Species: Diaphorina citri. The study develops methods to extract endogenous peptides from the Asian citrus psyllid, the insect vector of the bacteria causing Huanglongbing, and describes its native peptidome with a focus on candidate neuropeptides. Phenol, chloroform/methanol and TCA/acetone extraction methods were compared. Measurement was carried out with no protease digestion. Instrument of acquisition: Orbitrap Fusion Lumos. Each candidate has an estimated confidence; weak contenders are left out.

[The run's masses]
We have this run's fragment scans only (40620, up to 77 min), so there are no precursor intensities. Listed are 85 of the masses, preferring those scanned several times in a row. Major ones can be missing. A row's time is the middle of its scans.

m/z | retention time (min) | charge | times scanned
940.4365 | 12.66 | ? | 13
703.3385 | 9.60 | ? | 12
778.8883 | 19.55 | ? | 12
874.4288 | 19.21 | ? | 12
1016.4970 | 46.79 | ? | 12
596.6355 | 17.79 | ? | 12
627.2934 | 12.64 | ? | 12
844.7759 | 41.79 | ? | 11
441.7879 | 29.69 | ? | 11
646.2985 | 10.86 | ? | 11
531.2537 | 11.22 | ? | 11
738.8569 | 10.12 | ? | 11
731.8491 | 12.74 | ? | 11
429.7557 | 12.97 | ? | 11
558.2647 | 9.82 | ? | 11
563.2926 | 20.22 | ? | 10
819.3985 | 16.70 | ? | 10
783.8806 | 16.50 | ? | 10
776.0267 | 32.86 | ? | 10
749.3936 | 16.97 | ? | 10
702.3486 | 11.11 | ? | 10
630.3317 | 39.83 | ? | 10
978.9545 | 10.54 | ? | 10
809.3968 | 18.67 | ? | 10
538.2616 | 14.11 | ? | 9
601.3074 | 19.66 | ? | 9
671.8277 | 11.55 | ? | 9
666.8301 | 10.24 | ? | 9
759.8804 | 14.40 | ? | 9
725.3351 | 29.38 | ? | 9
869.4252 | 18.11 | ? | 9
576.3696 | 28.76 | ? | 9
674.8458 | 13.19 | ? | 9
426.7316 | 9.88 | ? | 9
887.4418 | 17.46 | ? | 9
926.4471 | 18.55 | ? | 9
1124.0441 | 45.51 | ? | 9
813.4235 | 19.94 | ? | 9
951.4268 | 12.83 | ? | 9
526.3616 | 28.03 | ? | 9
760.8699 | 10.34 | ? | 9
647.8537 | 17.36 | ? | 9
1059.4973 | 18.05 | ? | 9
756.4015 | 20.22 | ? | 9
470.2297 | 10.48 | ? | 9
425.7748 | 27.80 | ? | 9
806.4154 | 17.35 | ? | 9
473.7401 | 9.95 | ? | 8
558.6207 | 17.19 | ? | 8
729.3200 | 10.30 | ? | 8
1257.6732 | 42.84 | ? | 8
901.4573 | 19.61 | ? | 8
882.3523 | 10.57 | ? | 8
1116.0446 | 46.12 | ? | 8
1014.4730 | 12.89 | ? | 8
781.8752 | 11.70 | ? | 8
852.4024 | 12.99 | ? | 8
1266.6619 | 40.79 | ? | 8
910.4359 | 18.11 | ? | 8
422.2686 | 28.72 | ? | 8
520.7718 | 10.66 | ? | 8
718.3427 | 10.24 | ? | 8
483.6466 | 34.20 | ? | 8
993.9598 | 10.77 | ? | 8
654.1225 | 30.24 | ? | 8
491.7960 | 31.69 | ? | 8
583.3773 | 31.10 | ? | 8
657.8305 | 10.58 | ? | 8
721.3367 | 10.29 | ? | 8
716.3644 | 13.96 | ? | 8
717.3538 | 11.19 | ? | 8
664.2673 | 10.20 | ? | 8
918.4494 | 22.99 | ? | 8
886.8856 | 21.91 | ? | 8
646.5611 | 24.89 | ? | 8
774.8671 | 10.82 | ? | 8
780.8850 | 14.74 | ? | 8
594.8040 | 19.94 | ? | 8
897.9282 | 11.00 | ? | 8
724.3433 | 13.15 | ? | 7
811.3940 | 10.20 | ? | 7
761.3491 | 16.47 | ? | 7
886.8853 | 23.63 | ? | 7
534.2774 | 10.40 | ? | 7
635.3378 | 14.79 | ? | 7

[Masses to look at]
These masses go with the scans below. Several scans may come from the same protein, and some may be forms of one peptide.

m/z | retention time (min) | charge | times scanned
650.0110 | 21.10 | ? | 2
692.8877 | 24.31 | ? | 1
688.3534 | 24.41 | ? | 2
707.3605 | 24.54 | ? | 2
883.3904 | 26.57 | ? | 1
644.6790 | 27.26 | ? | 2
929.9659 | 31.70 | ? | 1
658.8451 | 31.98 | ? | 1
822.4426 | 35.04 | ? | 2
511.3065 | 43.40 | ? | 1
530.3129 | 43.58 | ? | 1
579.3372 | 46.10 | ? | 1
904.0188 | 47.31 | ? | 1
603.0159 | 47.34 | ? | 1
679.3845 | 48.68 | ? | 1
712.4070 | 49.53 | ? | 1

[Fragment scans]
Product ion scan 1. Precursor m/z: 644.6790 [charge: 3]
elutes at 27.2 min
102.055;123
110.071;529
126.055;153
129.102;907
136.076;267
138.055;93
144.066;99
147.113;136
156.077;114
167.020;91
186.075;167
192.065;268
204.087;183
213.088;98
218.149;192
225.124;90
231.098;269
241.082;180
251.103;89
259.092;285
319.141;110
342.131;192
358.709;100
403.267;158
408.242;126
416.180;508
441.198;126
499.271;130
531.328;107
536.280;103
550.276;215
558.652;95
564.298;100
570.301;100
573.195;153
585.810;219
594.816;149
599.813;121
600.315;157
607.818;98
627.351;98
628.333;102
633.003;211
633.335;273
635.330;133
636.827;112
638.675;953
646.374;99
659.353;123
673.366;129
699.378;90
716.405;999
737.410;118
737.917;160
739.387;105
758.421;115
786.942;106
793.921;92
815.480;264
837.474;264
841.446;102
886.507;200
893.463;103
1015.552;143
Sequences that fit:
1. EETVKKAMEAVANQGKAK (confident, 99%)
Labelled peaks: 716.41 y7 | 638.68 prec-H2O+++ | 129.10 y1-H2O | 259.09 b2 | 231.10 a2 | 815.48 y8 | 837.47 y16++ | 550.28 b10-H2O++ | 886.51 y9 | 218.15 y2 | 342.13 b3-H2O | 241.08 b2-H2O | 737.92 y14++ M+1 | 403.27 y4 | 600.32 y12-H2O++ | 1015.55 y10 | 147.11 y1 | 635.33 b12-H2O++ | 499.27 y10-H2O++ | 673.37 y13++ | 408.24 y8++ | 441.20 b4-H2O | 102.06 a1 | 599.81 b11-H2O++ | 737.41 y14++ | 531.33 y5 | 786.94 y15++ | 893.46 b17++ | 628.33 y6-NH3 | 358.71 y7++ | 558.65 y16+++ | 699.38 y7-NH3

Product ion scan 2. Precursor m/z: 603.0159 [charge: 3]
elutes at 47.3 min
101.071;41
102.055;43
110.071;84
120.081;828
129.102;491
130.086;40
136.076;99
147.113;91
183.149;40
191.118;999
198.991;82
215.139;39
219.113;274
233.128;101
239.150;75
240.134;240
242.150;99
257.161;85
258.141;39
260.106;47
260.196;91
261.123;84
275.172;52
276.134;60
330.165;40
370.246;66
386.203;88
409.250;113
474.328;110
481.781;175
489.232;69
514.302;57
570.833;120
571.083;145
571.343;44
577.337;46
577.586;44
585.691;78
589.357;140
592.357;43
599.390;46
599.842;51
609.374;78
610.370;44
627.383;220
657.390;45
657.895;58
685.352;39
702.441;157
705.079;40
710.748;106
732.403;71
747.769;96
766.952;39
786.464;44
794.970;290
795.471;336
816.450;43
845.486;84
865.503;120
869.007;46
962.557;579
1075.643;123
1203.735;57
Sequences that fit:
1. AFGSLQKLPYIDTLLK (confident, 99%)
Labelled peaks: 191.12 a2 | 120.08 imm. F | 962.56 y8 | 129.10 y1-H2O | 795.47 y14++ M+1 | 794.97 y14++ | 219.11 b2 | 481.78 y8++ | 702.44 y6 | 589.36 y5 | 1075.64 y9 | 865.50 y7 | 474.33 y4 | 233.13 internal PY-CO | 136.08 imm. Y | 242.15 internal LQ | 260.20 y2 | 147.11 y1 | 386.20 internal GSLQ | 257.16 internal QK | 845.49 b8 | 261.12 internal PY | 732.40 b7 | 489.23 internal PYID | 370.25 internal LQK | 276.13 b3 | 657.90 y11-H2O++ M+1 | 1203.74 y10 | 657.39 y11-H2O++ | 571.34 y5-H2O | 101.07 imm. Q | 330.17 internal IDT | 130.09 y1-NH3 | 215.14 internal TL

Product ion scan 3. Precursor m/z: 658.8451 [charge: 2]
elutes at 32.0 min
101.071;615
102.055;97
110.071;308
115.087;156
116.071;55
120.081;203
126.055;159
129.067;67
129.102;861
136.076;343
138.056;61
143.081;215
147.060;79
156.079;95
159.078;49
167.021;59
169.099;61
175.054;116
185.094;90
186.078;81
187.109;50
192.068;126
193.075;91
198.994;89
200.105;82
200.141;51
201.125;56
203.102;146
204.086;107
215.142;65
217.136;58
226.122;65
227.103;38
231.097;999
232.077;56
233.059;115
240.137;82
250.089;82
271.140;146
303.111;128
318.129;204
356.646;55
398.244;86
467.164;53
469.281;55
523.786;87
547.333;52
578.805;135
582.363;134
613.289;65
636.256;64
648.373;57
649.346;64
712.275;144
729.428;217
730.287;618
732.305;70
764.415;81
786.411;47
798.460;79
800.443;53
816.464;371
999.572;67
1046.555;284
Sequences that fit: no reliable match

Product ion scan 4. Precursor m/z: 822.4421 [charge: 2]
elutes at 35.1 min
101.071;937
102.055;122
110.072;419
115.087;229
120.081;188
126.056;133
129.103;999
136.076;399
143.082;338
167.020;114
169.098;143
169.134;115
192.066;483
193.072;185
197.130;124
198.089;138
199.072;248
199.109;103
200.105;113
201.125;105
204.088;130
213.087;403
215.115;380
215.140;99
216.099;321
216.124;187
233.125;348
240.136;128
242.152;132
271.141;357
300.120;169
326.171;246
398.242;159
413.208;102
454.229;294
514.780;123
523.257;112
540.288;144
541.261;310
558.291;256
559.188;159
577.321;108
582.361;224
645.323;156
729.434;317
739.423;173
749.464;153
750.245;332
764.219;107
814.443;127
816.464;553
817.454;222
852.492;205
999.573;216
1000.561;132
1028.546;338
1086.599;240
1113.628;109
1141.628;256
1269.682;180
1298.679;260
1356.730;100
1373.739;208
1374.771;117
Sequences that fit:
1. AAQPATKALFSPDIQS-[-0.9840] (confident, 99%)
Labelled peaks: 101.07 imm. Q | 215.12 y2-H2O | 271.14 b3 | 233.13 y2 | 143.08 b2 | 216.10 y2-NH3 | 541.26 y5-NH3 | 454.23 internal PDIQ | 1298.68 b13 | 558.29 y5 | 326.17 internal PDI | 1086.60 b11 | 115.09 a2 | 582.36 internal PATKAL | 999.57 b10 | 1373.74 y13 | 852.49 b9 | 120.08 imm. F | 739.42 b8 | 300.12 internal SPD | 398.24 internal PATK | 645.32 y6 | 540.29 b6 | 523.26 b6-NH3 | 413.21 internal SPDI | 1356.73 y13-NH3

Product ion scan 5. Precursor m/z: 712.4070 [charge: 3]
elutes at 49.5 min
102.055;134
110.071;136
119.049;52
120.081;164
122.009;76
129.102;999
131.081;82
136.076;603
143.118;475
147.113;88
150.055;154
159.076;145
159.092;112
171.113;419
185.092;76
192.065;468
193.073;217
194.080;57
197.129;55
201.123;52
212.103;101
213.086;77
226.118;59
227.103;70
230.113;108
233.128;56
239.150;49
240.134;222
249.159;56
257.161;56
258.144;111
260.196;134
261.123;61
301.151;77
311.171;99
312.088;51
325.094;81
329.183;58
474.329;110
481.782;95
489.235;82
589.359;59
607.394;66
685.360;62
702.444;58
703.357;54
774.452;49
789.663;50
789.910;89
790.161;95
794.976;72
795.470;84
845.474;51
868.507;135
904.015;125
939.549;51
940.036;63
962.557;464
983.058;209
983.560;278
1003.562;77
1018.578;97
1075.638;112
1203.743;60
Compared with scan 2, the neutral mass is about 328.17 Da heavier. Shared peaks include scan 2's y4, y5, y6, y8, y8++, y9, y10 and y14++.
Sequences that fit:
1. VASAAFGSLQKLPYIDTLLK (confident, 99%)
Labelled peaks: 129.10 y1-H2O | 136.08 imm. Y | 143.12 a2 | 962.56 y8 | 171.11 b2 | 983.56 y18++ M+1 | 240.13 b3-H2O | 983.06 y18++ | 120.08 imm. F | 159.08 internal AS | 868.51 y15++ | 260.20 y2 | 904.02 y16++ | 1075.64 y9 | 258.14 b3 | 474.33 y4 | 230.11 internal ASA | 212.10 internal ASA-H2O | 311.17 b4-H2O | 1018.58 y19++ | 481.78 y8++ | 147.11 y1 | 131.08 internal AS-CO | 489.24 internal PYID | 301.15 internal ASAA | 794.98 y14++ | 261.12 internal PY | 1203.74 y10 | 589.36 y5 | 329.18 b4 | 702.44 y6 | 233.13 internal PY-CO | 257.16 internal QK | 201.12 internal SL | 939.55 y17++

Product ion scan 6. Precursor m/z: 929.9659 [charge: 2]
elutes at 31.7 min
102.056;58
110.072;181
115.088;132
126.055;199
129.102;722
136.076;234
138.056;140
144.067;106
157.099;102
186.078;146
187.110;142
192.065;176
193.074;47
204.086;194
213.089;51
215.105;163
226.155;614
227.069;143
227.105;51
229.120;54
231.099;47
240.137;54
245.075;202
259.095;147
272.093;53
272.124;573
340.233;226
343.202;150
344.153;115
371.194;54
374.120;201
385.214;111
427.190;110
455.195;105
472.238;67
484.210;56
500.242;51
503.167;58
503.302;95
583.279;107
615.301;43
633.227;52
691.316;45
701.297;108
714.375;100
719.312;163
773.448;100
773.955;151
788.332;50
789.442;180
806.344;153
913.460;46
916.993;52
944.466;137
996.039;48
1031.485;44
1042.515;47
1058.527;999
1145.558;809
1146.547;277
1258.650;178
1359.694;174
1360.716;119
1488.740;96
Sequences that fit:
1. GVDVETLSPGDGQTYPKP-[-0.9840] (confident, 99%)
Labelled peaks: 1058.53 y10 | 1145.56 y11 | 129.10 a2 | 226.16 y2-NH3 | 272.12 b3 | 136.08 imm. Y | 340.23 y3 | 789.44 y7 | 1258.65 y12 | 1359.69 y13 | 215.11 internal VD | 343.20 a4 | 187.11 internal VD-CO | 944.47 y9-NH3 | 115.09 y1 | 583.28 b6-H2O | 157.10 b2 | 714.38 b7 | 1488.74 y14 | 503.30 y4 | 472.24 y9-H2O++ | 102.06 imm. E | 229.12 internal VE | 371.19 b4 | 500.24 b5 | 213.09 internal ET-H2O | 231.10 internal ET

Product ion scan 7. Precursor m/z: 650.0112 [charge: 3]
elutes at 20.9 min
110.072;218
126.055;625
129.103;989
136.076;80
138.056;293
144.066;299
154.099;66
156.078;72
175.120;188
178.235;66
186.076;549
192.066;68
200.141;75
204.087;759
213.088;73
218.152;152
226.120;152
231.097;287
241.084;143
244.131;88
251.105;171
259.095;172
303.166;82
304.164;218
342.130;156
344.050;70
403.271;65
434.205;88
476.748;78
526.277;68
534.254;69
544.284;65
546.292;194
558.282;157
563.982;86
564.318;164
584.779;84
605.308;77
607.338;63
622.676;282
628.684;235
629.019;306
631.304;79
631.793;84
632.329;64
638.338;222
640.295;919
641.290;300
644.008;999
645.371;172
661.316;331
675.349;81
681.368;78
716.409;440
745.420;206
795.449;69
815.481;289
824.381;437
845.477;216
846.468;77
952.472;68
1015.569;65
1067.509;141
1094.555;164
Compared with scan 1, the neutral mass is about 16.00 Da heavier. The peaks in common include that scan's b2, y2, y4, y7, y8 and y10. Moved by the same mass, divided by the ion's charge: that scan's y13++ to 681.37, y14++ to 745.42, y16++ to 845.48.
Sequences that fit:
1. EETVKKAM[+15.9949]EAVANQGKAK (confident, 99%)
Labelled peaks: 644.01 prec-H2O+++ | 129.10 y1-H2O | 716.41 y7 | 629.02 prec-CH4SO+++ M+1 | 815.48 y8 | 231.10 a2 | 628.68 prec-CH4SO+++ | 845.48 y16++ | 745.42 y14++ | 645.37 y6 | 259.10 b2 | 558.28 b10-H2O++ | 342.13 b3-H2O | 218.15 y2 | 241.08 b2-H2O | 681.37 y13++ | 200.14 y2-H2O | 1015.57 y10 | 403.27 y4

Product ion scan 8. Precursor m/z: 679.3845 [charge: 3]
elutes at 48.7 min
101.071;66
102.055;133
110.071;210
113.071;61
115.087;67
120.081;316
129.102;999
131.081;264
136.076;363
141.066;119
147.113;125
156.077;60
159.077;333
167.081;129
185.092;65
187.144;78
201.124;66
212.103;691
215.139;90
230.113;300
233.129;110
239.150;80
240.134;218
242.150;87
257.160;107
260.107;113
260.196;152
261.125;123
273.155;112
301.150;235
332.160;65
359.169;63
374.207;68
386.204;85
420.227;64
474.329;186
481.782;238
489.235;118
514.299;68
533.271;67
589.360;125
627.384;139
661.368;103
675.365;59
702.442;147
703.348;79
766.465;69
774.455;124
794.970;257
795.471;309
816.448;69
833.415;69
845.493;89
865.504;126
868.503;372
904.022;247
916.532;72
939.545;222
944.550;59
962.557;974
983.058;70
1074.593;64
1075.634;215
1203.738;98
Against scan 5, the neutral mass is about 99.07 Da lighter. Shared peaks include scan 5's y8++, y9, y10, y14++, y15++, y16++, y17++ and y18++. Moved by the same mass: scan 5's b3 to 159.08 (b2 here), b4 to 230.11 (b3 here).
Sequences that fit:
1. ASAAFGSLQKLPYIDTLLK (confident, 99%)
Labelled peaks: 129.10 y1-H2O | 962.56 y8 | 212.10 b3-H2O | 868.50 y15++ | 136.08 imm. Y | 159.08 b2 | 120.08 imm. F | 795.47 y14++ M+1 | 230.11 b3 | 131.08 a2 | 794.97 y14++ | 904.02 y16++ | 481.78 y8++ | 301.15 b4 | 939.55 y17++ | 1075.63 y9 | 474.33 y4 | 260.20 y2 | 702.44 y6 | 865.50 y7 | 589.36 y5 | 147.11 y1 | 261.13 internal PY | 141.07 b2-H2O | 489.24 internal PYID | 273.16 a4 | 233.13 internal PY-CO | 257.16 internal QK | 1203.74 y10 | 215.14 internal TL | 242.15 internal LQ | 386.20 internal GSLQ | 187.14 y3++ | 983.06 y18++ | 766.47 y13++ | 833.42 b9 | 374.21 internal LPY | 101.07 imm. Q | 201.12 internal SL | 1074.59 b11 | 944.55 y8-H2O

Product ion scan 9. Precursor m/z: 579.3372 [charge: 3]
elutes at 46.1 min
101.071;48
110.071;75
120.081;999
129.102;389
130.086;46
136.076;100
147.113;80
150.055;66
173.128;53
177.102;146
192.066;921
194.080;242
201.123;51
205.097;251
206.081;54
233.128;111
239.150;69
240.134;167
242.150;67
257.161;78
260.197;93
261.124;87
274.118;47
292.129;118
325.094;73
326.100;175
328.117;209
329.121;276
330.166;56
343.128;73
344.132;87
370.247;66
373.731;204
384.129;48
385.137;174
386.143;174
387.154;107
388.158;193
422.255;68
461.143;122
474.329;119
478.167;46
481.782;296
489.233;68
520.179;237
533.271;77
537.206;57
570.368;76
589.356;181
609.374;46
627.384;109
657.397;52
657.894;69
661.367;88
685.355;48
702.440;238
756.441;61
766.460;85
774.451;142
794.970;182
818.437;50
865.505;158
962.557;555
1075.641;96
Against scan 2, the neutral mass is about 71.04 Da lighter. The peaks in common include that scan's y4, y5, y6, y7, y8, y8++, y9 and y14++. Moved by the same mass: that scan's b3 to 205.10 (b2 here), b7 to 661.37 (b6 here), b8 to 774.45 (b7 here).
Sequences that fit:
1. FGSLQKLPYIDTLLK (confident, 99%)
Labelled peaks: 120.08 imm. F | 962.56 y8 | 129.10 y1-H2O | 481.78 y8++ | 205.10 b2 | 702.44 y6 | 794.97 y14++ | 589.36 y5 | 865.51 y7 | 177.10 a2 | 774.45 b7 | 474.33 y4 | 292.13 b3 | 233.13 internal PY-CO | 136.08 imm. Y | 1075.64 y9 | 260.20 y2 | 661.37 b6 | 261.12 internal PY | 766.46 y13++ | 147.11 y1 | 257.16 internal QK | 533.27 b5 | 657.89 y11-NH3++ | 489.23 internal PYID | 242.15 internal LQ | 370.25 internal LQK | 756.44 b7-H2O | 330.17 internal IDT | 173.13 internal SL-CO | 657.40 y11-H2O++ | 201.12 internal SL | 101.07 imm. Q | 274.12 b3-H2O | 130.09 y1-NH3

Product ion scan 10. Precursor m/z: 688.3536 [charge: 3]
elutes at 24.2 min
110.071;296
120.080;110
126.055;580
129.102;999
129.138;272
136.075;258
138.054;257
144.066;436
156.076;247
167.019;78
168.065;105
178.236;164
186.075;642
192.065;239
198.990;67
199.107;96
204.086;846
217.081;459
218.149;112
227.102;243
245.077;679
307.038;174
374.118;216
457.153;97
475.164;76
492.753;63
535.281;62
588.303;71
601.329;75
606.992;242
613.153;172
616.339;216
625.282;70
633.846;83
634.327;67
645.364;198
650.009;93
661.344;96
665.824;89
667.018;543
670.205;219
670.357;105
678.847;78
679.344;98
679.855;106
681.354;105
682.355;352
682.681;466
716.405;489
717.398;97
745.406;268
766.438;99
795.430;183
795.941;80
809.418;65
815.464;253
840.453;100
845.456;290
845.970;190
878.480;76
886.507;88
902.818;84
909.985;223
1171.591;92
Compared with scan 7, the neutral mass is about 115.03 Da heavier. Shared peaks include scan 7's y2, y6, y7, y8, y13++ and y14++. Shifted by that mass: that scan's b2 to 374.12 (b3 here).
Sequences that fit:
1. DEETVKKAM[+15.9949]EAVANQGKAK (confident, 99%)
Labelled peaks: 129.10 y1-H2O | 245.08 b2 | 667.02 prec-CH4SO+++ | 716.41 y7 | 682.68 prec-NH3+++ | 217.08 a2 | 682.36 prec-H2O+++ | 845.46 y16++ | 745.41 y14++ | 815.46 y8 | 606.99 y17+++ | 909.99 y17++ | 374.12 b3 | 645.36 y6 | 218.15 y2 | 681.35 y13++ | 457.15 b4-H2O | 650.01 y18+++ | 886.51 y9 | 475.16 b4

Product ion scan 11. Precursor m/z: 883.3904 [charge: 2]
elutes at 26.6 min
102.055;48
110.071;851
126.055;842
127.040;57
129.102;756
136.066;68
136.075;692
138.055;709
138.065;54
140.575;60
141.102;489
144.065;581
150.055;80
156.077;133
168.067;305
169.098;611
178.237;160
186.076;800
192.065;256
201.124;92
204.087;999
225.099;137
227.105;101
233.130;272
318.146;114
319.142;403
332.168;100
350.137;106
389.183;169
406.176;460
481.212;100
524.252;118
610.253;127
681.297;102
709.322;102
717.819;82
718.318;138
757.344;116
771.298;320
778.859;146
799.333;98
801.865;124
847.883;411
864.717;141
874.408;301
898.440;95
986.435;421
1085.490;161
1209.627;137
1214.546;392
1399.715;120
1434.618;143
Sequences that fit:
1. APYGYEVSKSYDSHY (confident, 99%)
Labelled peaks: 110.07 imm. H | 136.08 imm. Y | 169.10 b2 | 141.10 a2 | 406.18 y3 | 986.44 y8 | 847.88 y14++ | 319.14 y2 | 1214.55 y10 | 771.30 y6 | 389.18 b4 | 1085.49 y9 | 1434.62 y12 | 718.32 y12++ M+1 | 225.10 internal SH | 610.25 internal PYGYE | 318.15 internal PYG | 350.14 internal GYE | 709.32 internal PYGYEV | 681.30 b6 | 332.17 b3 | 481.21 internal PYGY | 799.33 y13++ | 717.82 y12++ | 102.06 imm. E

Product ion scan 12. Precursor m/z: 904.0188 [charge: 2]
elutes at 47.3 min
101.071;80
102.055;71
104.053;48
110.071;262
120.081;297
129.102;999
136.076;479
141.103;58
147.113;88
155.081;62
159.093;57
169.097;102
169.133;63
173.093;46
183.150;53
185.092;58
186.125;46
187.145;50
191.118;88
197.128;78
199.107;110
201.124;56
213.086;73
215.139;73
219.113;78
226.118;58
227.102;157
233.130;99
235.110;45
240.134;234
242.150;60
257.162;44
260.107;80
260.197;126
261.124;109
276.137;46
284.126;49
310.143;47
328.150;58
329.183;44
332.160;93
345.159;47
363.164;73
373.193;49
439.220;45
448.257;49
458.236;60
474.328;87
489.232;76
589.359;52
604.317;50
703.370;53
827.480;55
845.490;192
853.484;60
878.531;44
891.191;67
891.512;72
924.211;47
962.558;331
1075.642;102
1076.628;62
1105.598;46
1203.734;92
Same neutral mass as scan 2, in a different charge state and at about the same time. The peaks in common include that scan's b8, y1, y2, y4, y5, y8, y9 and y10.
Sequences that fit:
1. AFGSLQKLPYIDTLLK (confident, 99%)
Labelled peaks: 129.10 y1-H2O | 136.08 imm. Y | 962.56 y8 | 120.08 imm. F | 845.49 b8 | 260.20 y2 | 1075.64 y9 | 1203.73 y10 | 191.12 a2 | 147.11 y1 | 474.33 y4 | 101.07 imm. Q | 219.11 b2 | 489.23 internal PYID | 363.16 b4 | 458.24 b5-H2O | 827.48 b8-H2O | 703.37 internal PYIDTL | 589.36 y5 | 604.32 b6 | 345.16 b4-H2O | 1105.60 b10 | 276.14 b3 | 329.18 internal SLQ

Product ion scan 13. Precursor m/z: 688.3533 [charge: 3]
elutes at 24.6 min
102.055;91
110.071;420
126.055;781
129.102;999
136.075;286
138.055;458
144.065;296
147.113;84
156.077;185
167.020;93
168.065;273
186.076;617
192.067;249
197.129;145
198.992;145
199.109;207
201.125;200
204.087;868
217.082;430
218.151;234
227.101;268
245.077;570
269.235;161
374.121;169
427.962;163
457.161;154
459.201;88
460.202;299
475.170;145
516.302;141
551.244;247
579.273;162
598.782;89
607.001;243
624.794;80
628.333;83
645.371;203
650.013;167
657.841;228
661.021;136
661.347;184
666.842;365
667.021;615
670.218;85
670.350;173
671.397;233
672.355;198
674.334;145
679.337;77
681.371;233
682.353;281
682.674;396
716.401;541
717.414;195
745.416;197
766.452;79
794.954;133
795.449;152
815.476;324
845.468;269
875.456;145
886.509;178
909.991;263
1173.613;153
Same precursor as scan 10 and at about the same time. Shared peaks include that scan's y7, y8, y9, y14++, y16++, y17++, y17+++ and y18+++.
Sequences that fit:
1. DEETVKKAM[+15.9949]EAVANQGKAK (confident, 99%)
Labelled peaks: 129.10 y1-H2O | 667.02 prec-CH4SO+++ | 245.08 b2 | 716.40 y7 | 217.08 a2 | 682.67 prec-NH3+++ | 815.48 y8 | 682.35 prec-H2O+++ | 845.47 y16++ | 909.99 y17++ | 607.00 y17+++ | 218.15 y2 | 681.37 y13++ | 645.37 y6 | 201.13 y2-NH3 | 672.36 y13-H2O++ | 745.42 y14++ | 886.51 y9 | 374.12 b3 | 650.01 y18+++ | 457.16 b4-H2O | 795.45 y15++ M+1 | 674.33 b12++ | 475.17 b4 | 794.95 y15++ | 102.06 imm. E | 147.11 y1 | 628.33 y6-NH3 | 624.79 b11++

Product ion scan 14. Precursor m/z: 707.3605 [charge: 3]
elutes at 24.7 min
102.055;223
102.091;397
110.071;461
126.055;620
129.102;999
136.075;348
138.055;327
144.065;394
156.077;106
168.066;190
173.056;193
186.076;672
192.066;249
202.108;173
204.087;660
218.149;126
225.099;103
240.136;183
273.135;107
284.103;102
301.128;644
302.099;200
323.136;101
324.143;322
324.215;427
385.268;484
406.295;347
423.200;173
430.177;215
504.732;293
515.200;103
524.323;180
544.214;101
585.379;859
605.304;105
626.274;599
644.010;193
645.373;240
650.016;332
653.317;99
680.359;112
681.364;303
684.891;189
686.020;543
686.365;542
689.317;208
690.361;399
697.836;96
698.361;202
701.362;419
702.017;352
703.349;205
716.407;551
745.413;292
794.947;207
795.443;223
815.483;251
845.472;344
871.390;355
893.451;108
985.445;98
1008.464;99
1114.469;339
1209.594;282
Compared with scan 10, the neutral mass is about 57.02 Da heavier. Recurring here: scan 10's y2, y6, y7, y8, y13++, y14++, y16++ and y18+++. Shifted by that mass: that scan's b2 to 302.10 (b3 here).
Sequences that fit:
1. GDEETVKKAM[+15.9949]EAVANQGKAK (confident, 99%)
Labelled peaks: 129.10 y1-H2O | 716.41 y7 | 701.36 prec-H2O+++ | 845.47 y16++ | 650.02 y18+++ | 681.36 y13++ | 745.41 y14++ | 815.48 y8 | 645.37 y6 | 102.06 imm. E | 795.44 y15++ M+1 | 794.95 y15++ | 302.10 b3 | 173.06 b2 | 218.15 y2

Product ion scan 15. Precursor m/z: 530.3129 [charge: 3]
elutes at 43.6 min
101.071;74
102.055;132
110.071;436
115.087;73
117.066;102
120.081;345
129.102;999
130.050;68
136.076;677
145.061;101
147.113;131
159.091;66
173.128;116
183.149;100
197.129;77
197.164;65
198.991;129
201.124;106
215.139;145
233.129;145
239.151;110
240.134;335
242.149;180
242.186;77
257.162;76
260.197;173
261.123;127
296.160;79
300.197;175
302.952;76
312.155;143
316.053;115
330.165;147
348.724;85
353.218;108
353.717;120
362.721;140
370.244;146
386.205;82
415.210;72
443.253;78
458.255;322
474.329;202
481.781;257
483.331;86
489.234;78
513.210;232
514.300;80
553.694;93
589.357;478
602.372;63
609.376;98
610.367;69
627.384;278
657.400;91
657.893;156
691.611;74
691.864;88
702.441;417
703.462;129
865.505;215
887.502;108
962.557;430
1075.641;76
Against scan 9, this peptide measures about 147.07 Da lighter. Shared peaks include scan 9's y2, y4, y5, y6, y7, y8, y8++ and y9. Shifted by that mass: that scan's b3 to 145.06 (b2 here), b5 to 386.21 (b4 here), b6 to 514.30 (b5 here), b7 to 627.38 (b6 here).
Sequences that fit:
1. GSLQKLPYIDTLLK (probable, 90%)
Labelled peaks: 129.10 y1-H2O | 136.08 imm. Y | 589.36 y5 | 962.56 y8 | 702.44 y6 | 240.13 b3-H2O | 627.38 b6 | 481.78 y8++ | 865.51 y7 | 474.33 y4 | 242.15 internal LQ | 260.20 y2 | 657.89 y11-NH3++ | 330.17 internal IDT | 370.24 internal LQK | 215.14 internal TL | 233.13 internal PY-CO | 312.16 internal IDT-H2O | 362.72 b7++ | 147.11 y1 | 261.12 internal PY | 353.72 b7-H2O++ | 173.13 internal SL-CO | 887.50 b8 | 201.12 internal SL | 117.07 a2 | 145.06 b2 | 609.38 b6-H2O | 657.40 y11-H2O++ | 483.33 internal LQKL | 386.21 b4 | 514.30 b5 | 443.25 internal IDTL | 489.23 internal PYID | 197.13 internal TL-H2O | 242.19 y2-H2O | 257.16 internal QK | 1075.64 y9 | 101.07 imm. Q | 602.37 y10++

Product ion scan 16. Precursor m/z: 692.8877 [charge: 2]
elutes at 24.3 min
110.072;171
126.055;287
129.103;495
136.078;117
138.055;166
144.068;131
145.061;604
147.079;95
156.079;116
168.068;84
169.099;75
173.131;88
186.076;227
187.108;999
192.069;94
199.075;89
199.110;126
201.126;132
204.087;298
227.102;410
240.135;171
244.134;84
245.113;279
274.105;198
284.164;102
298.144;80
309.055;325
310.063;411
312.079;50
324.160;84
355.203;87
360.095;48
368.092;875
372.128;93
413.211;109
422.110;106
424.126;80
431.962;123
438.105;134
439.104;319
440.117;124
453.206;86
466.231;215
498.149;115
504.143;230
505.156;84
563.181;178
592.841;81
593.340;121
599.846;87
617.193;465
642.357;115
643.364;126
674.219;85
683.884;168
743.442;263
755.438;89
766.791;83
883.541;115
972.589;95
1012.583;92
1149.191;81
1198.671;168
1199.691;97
Sequences that fit:
1. VTTAEKIKTPEPA (confident, 99%)
Labelled peaks: 187.11 y2 | 743.44 b7 | 683.88 prec-H2O++ | 201.13 b2 | 643.36 y12++ | 883.54 y8 | 642.36 y6 | 413.21 y4 | 284.16 b3-H2O | 972.59 b9 | 1012.58 y9 | 755.44 y7 | 173.13 a2 | 599.85 b11++ | 355.20 b4-H2O | 324.16 internal PEP | 592.84 y11++ | 298.14 y3-H2O | 169.10 y2-H2O

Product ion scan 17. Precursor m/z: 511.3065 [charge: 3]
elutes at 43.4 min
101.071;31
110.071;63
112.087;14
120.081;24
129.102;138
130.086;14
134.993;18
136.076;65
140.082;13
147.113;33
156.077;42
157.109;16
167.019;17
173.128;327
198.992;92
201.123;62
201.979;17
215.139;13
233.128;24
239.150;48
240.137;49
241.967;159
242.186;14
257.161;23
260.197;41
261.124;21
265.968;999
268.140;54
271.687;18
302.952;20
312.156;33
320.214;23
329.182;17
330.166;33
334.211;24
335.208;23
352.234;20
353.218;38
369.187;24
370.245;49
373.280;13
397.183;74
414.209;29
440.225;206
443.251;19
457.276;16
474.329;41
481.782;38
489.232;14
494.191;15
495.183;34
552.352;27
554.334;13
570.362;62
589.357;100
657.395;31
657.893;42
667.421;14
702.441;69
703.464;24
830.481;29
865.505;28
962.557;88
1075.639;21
Compared with scan 15, the neutral mass is about 57.02 Da lighter. The peaks in common include scan 15's y2, y4, y5, y6, y7, y8, y8++ and y9. Moved by the same mass, divided by the ion's charge: that scan's b4 to 329.18 (b3 here), b5 to 457.28 (b4 here), b6 to 570.36 (b5 here), b7++ to 334.21 (b6++ here), b8 to 830.48 (b7 here).
Sequences that fit:
1. SLQKLPYIDTLLK (confident, 99%)
Labelled peaks: 173.13 a2 | 129.10 y1-H2O | 589.36 y5 | 962.56 y8 | 702.44 y6 | 136.08 imm. Y | 201.12 b2 | 570.36 b5 | 370.25 internal LQK | 657.89 y11-NH3++ | 260.20 y2 | 474.33 y4 | 481.78 y8++ | 330.17 internal IDT | 312.16 b3-NH3 | 147.11 y1 | 657.40 y11-H2O++ | 101.07 imm. Q | 830.48 b7 | 865.51 y7 | 552.35 b5-H2O | 334.21 b6++ | 1075.64 y9 | 443.25 internal IDTL | 329.18 b3 | 457.28 b4 | 242.19 y2-H2O | 130.09 y1-NH3 | 489.23 internal PYID | 667.42 b6 | 373.28 y3

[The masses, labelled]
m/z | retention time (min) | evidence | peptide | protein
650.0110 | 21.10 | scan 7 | EETVKKAM[+15.9949]EAVANQGKAK | phosphoglycerate mutase (2,3-diphosphoglycerate-dependent) (A0A3Q0IUE3)
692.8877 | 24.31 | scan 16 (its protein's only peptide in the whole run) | VTTAEKIKTPEPA | Uncharacterized protein LOC103506519 (A0A3Q0IM19) (rests on one peptide)
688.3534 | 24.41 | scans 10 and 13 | DEETVKKAM[+15.9949]EAVANQGKAK | phosphoglycerate mutase (2,3-diphosphoglycerate-dependent) (A0A3Q0IUE3)
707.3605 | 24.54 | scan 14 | GDEETVKKAM[+15.9949]EAVANQGKAK | phosphoglycerate mutase (2,3-diphosphoglycerate-dependent) (A0A3Q0IUE3)
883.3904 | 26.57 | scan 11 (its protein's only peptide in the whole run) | APYGYEVSKSYDSHY | Cuticle protein 16.5-like (A0A3Q0J396) (rests on one peptide)
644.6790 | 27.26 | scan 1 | EETVKKAMEAVANQGKAK | phosphoglycerate mutase (2,3-diphosphoglycerate-dependent) (A0A3Q0IUE3)
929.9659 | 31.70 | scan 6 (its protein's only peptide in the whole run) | GVDVETLSPGDGQTYPKP-[-0.9840] | peptidylprolyl isomerase (Q0PXV5) (rests on one peptide)
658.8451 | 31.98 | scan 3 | not assigned | -
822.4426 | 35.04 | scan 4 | AAQPATKALFSPDIQS-[-0.9840] | Cytochrome b-c1 complex subunit 2, mitochondrial (A0A3Q0J125)
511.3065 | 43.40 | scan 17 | SLQKLPYIDTLLK | Cytochrome b-c1 complex subunit 2, mitochondrial (A0A3Q0J125)
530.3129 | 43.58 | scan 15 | GSLQKLPYIDTLLK | Cytochrome b-c1 complex subunit 2, mitochondrial (A0A3Q0J125)
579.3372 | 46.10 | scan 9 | FGSLQKLPYIDTLLK | Cytochrome b-c1 complex subunit 2, mitochondrial (A0A3Q0J125)
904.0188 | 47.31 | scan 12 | AFGSLQKLPYIDTLLK | Cytochrome b-c1 complex subunit 2, mitochondrial (A0A3Q0J125)
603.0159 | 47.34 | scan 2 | AFGSLQKLPYIDTLLK | Cytochrome b-c1 complex subunit 2, mitochondrial (A0A3Q0J125)
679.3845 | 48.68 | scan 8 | ASAAFGSLQKLPYIDTLLK | Cytochrome b-c1 complex subunit 2, mitochondrial (A0A3Q0J125)
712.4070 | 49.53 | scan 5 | VASAAFGSLQKLPYIDTLLK | Cytochrome b-c1 complex subunit 2, mitochondrial (A0A3Q0J125)

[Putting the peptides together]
- Scans 1, 7, 10, 13 and 14: 3 peptides of phosphoglycerate mutase (2,3-diphosphoglycerate-dependent) (LOC113467714, A0A3Q0IUE3). These scans cover residues 83-102 of its 102 residues.
- Scans 2, 4, 5, 8, 9, 12, 15 and 17: 7 peptides of Cytochrome b-c1 complex subunit 2, mitochondrial (LOC103510564, A0A3Q0J125). These scans cover residues 19-34 and 366-385 of its 385 residues.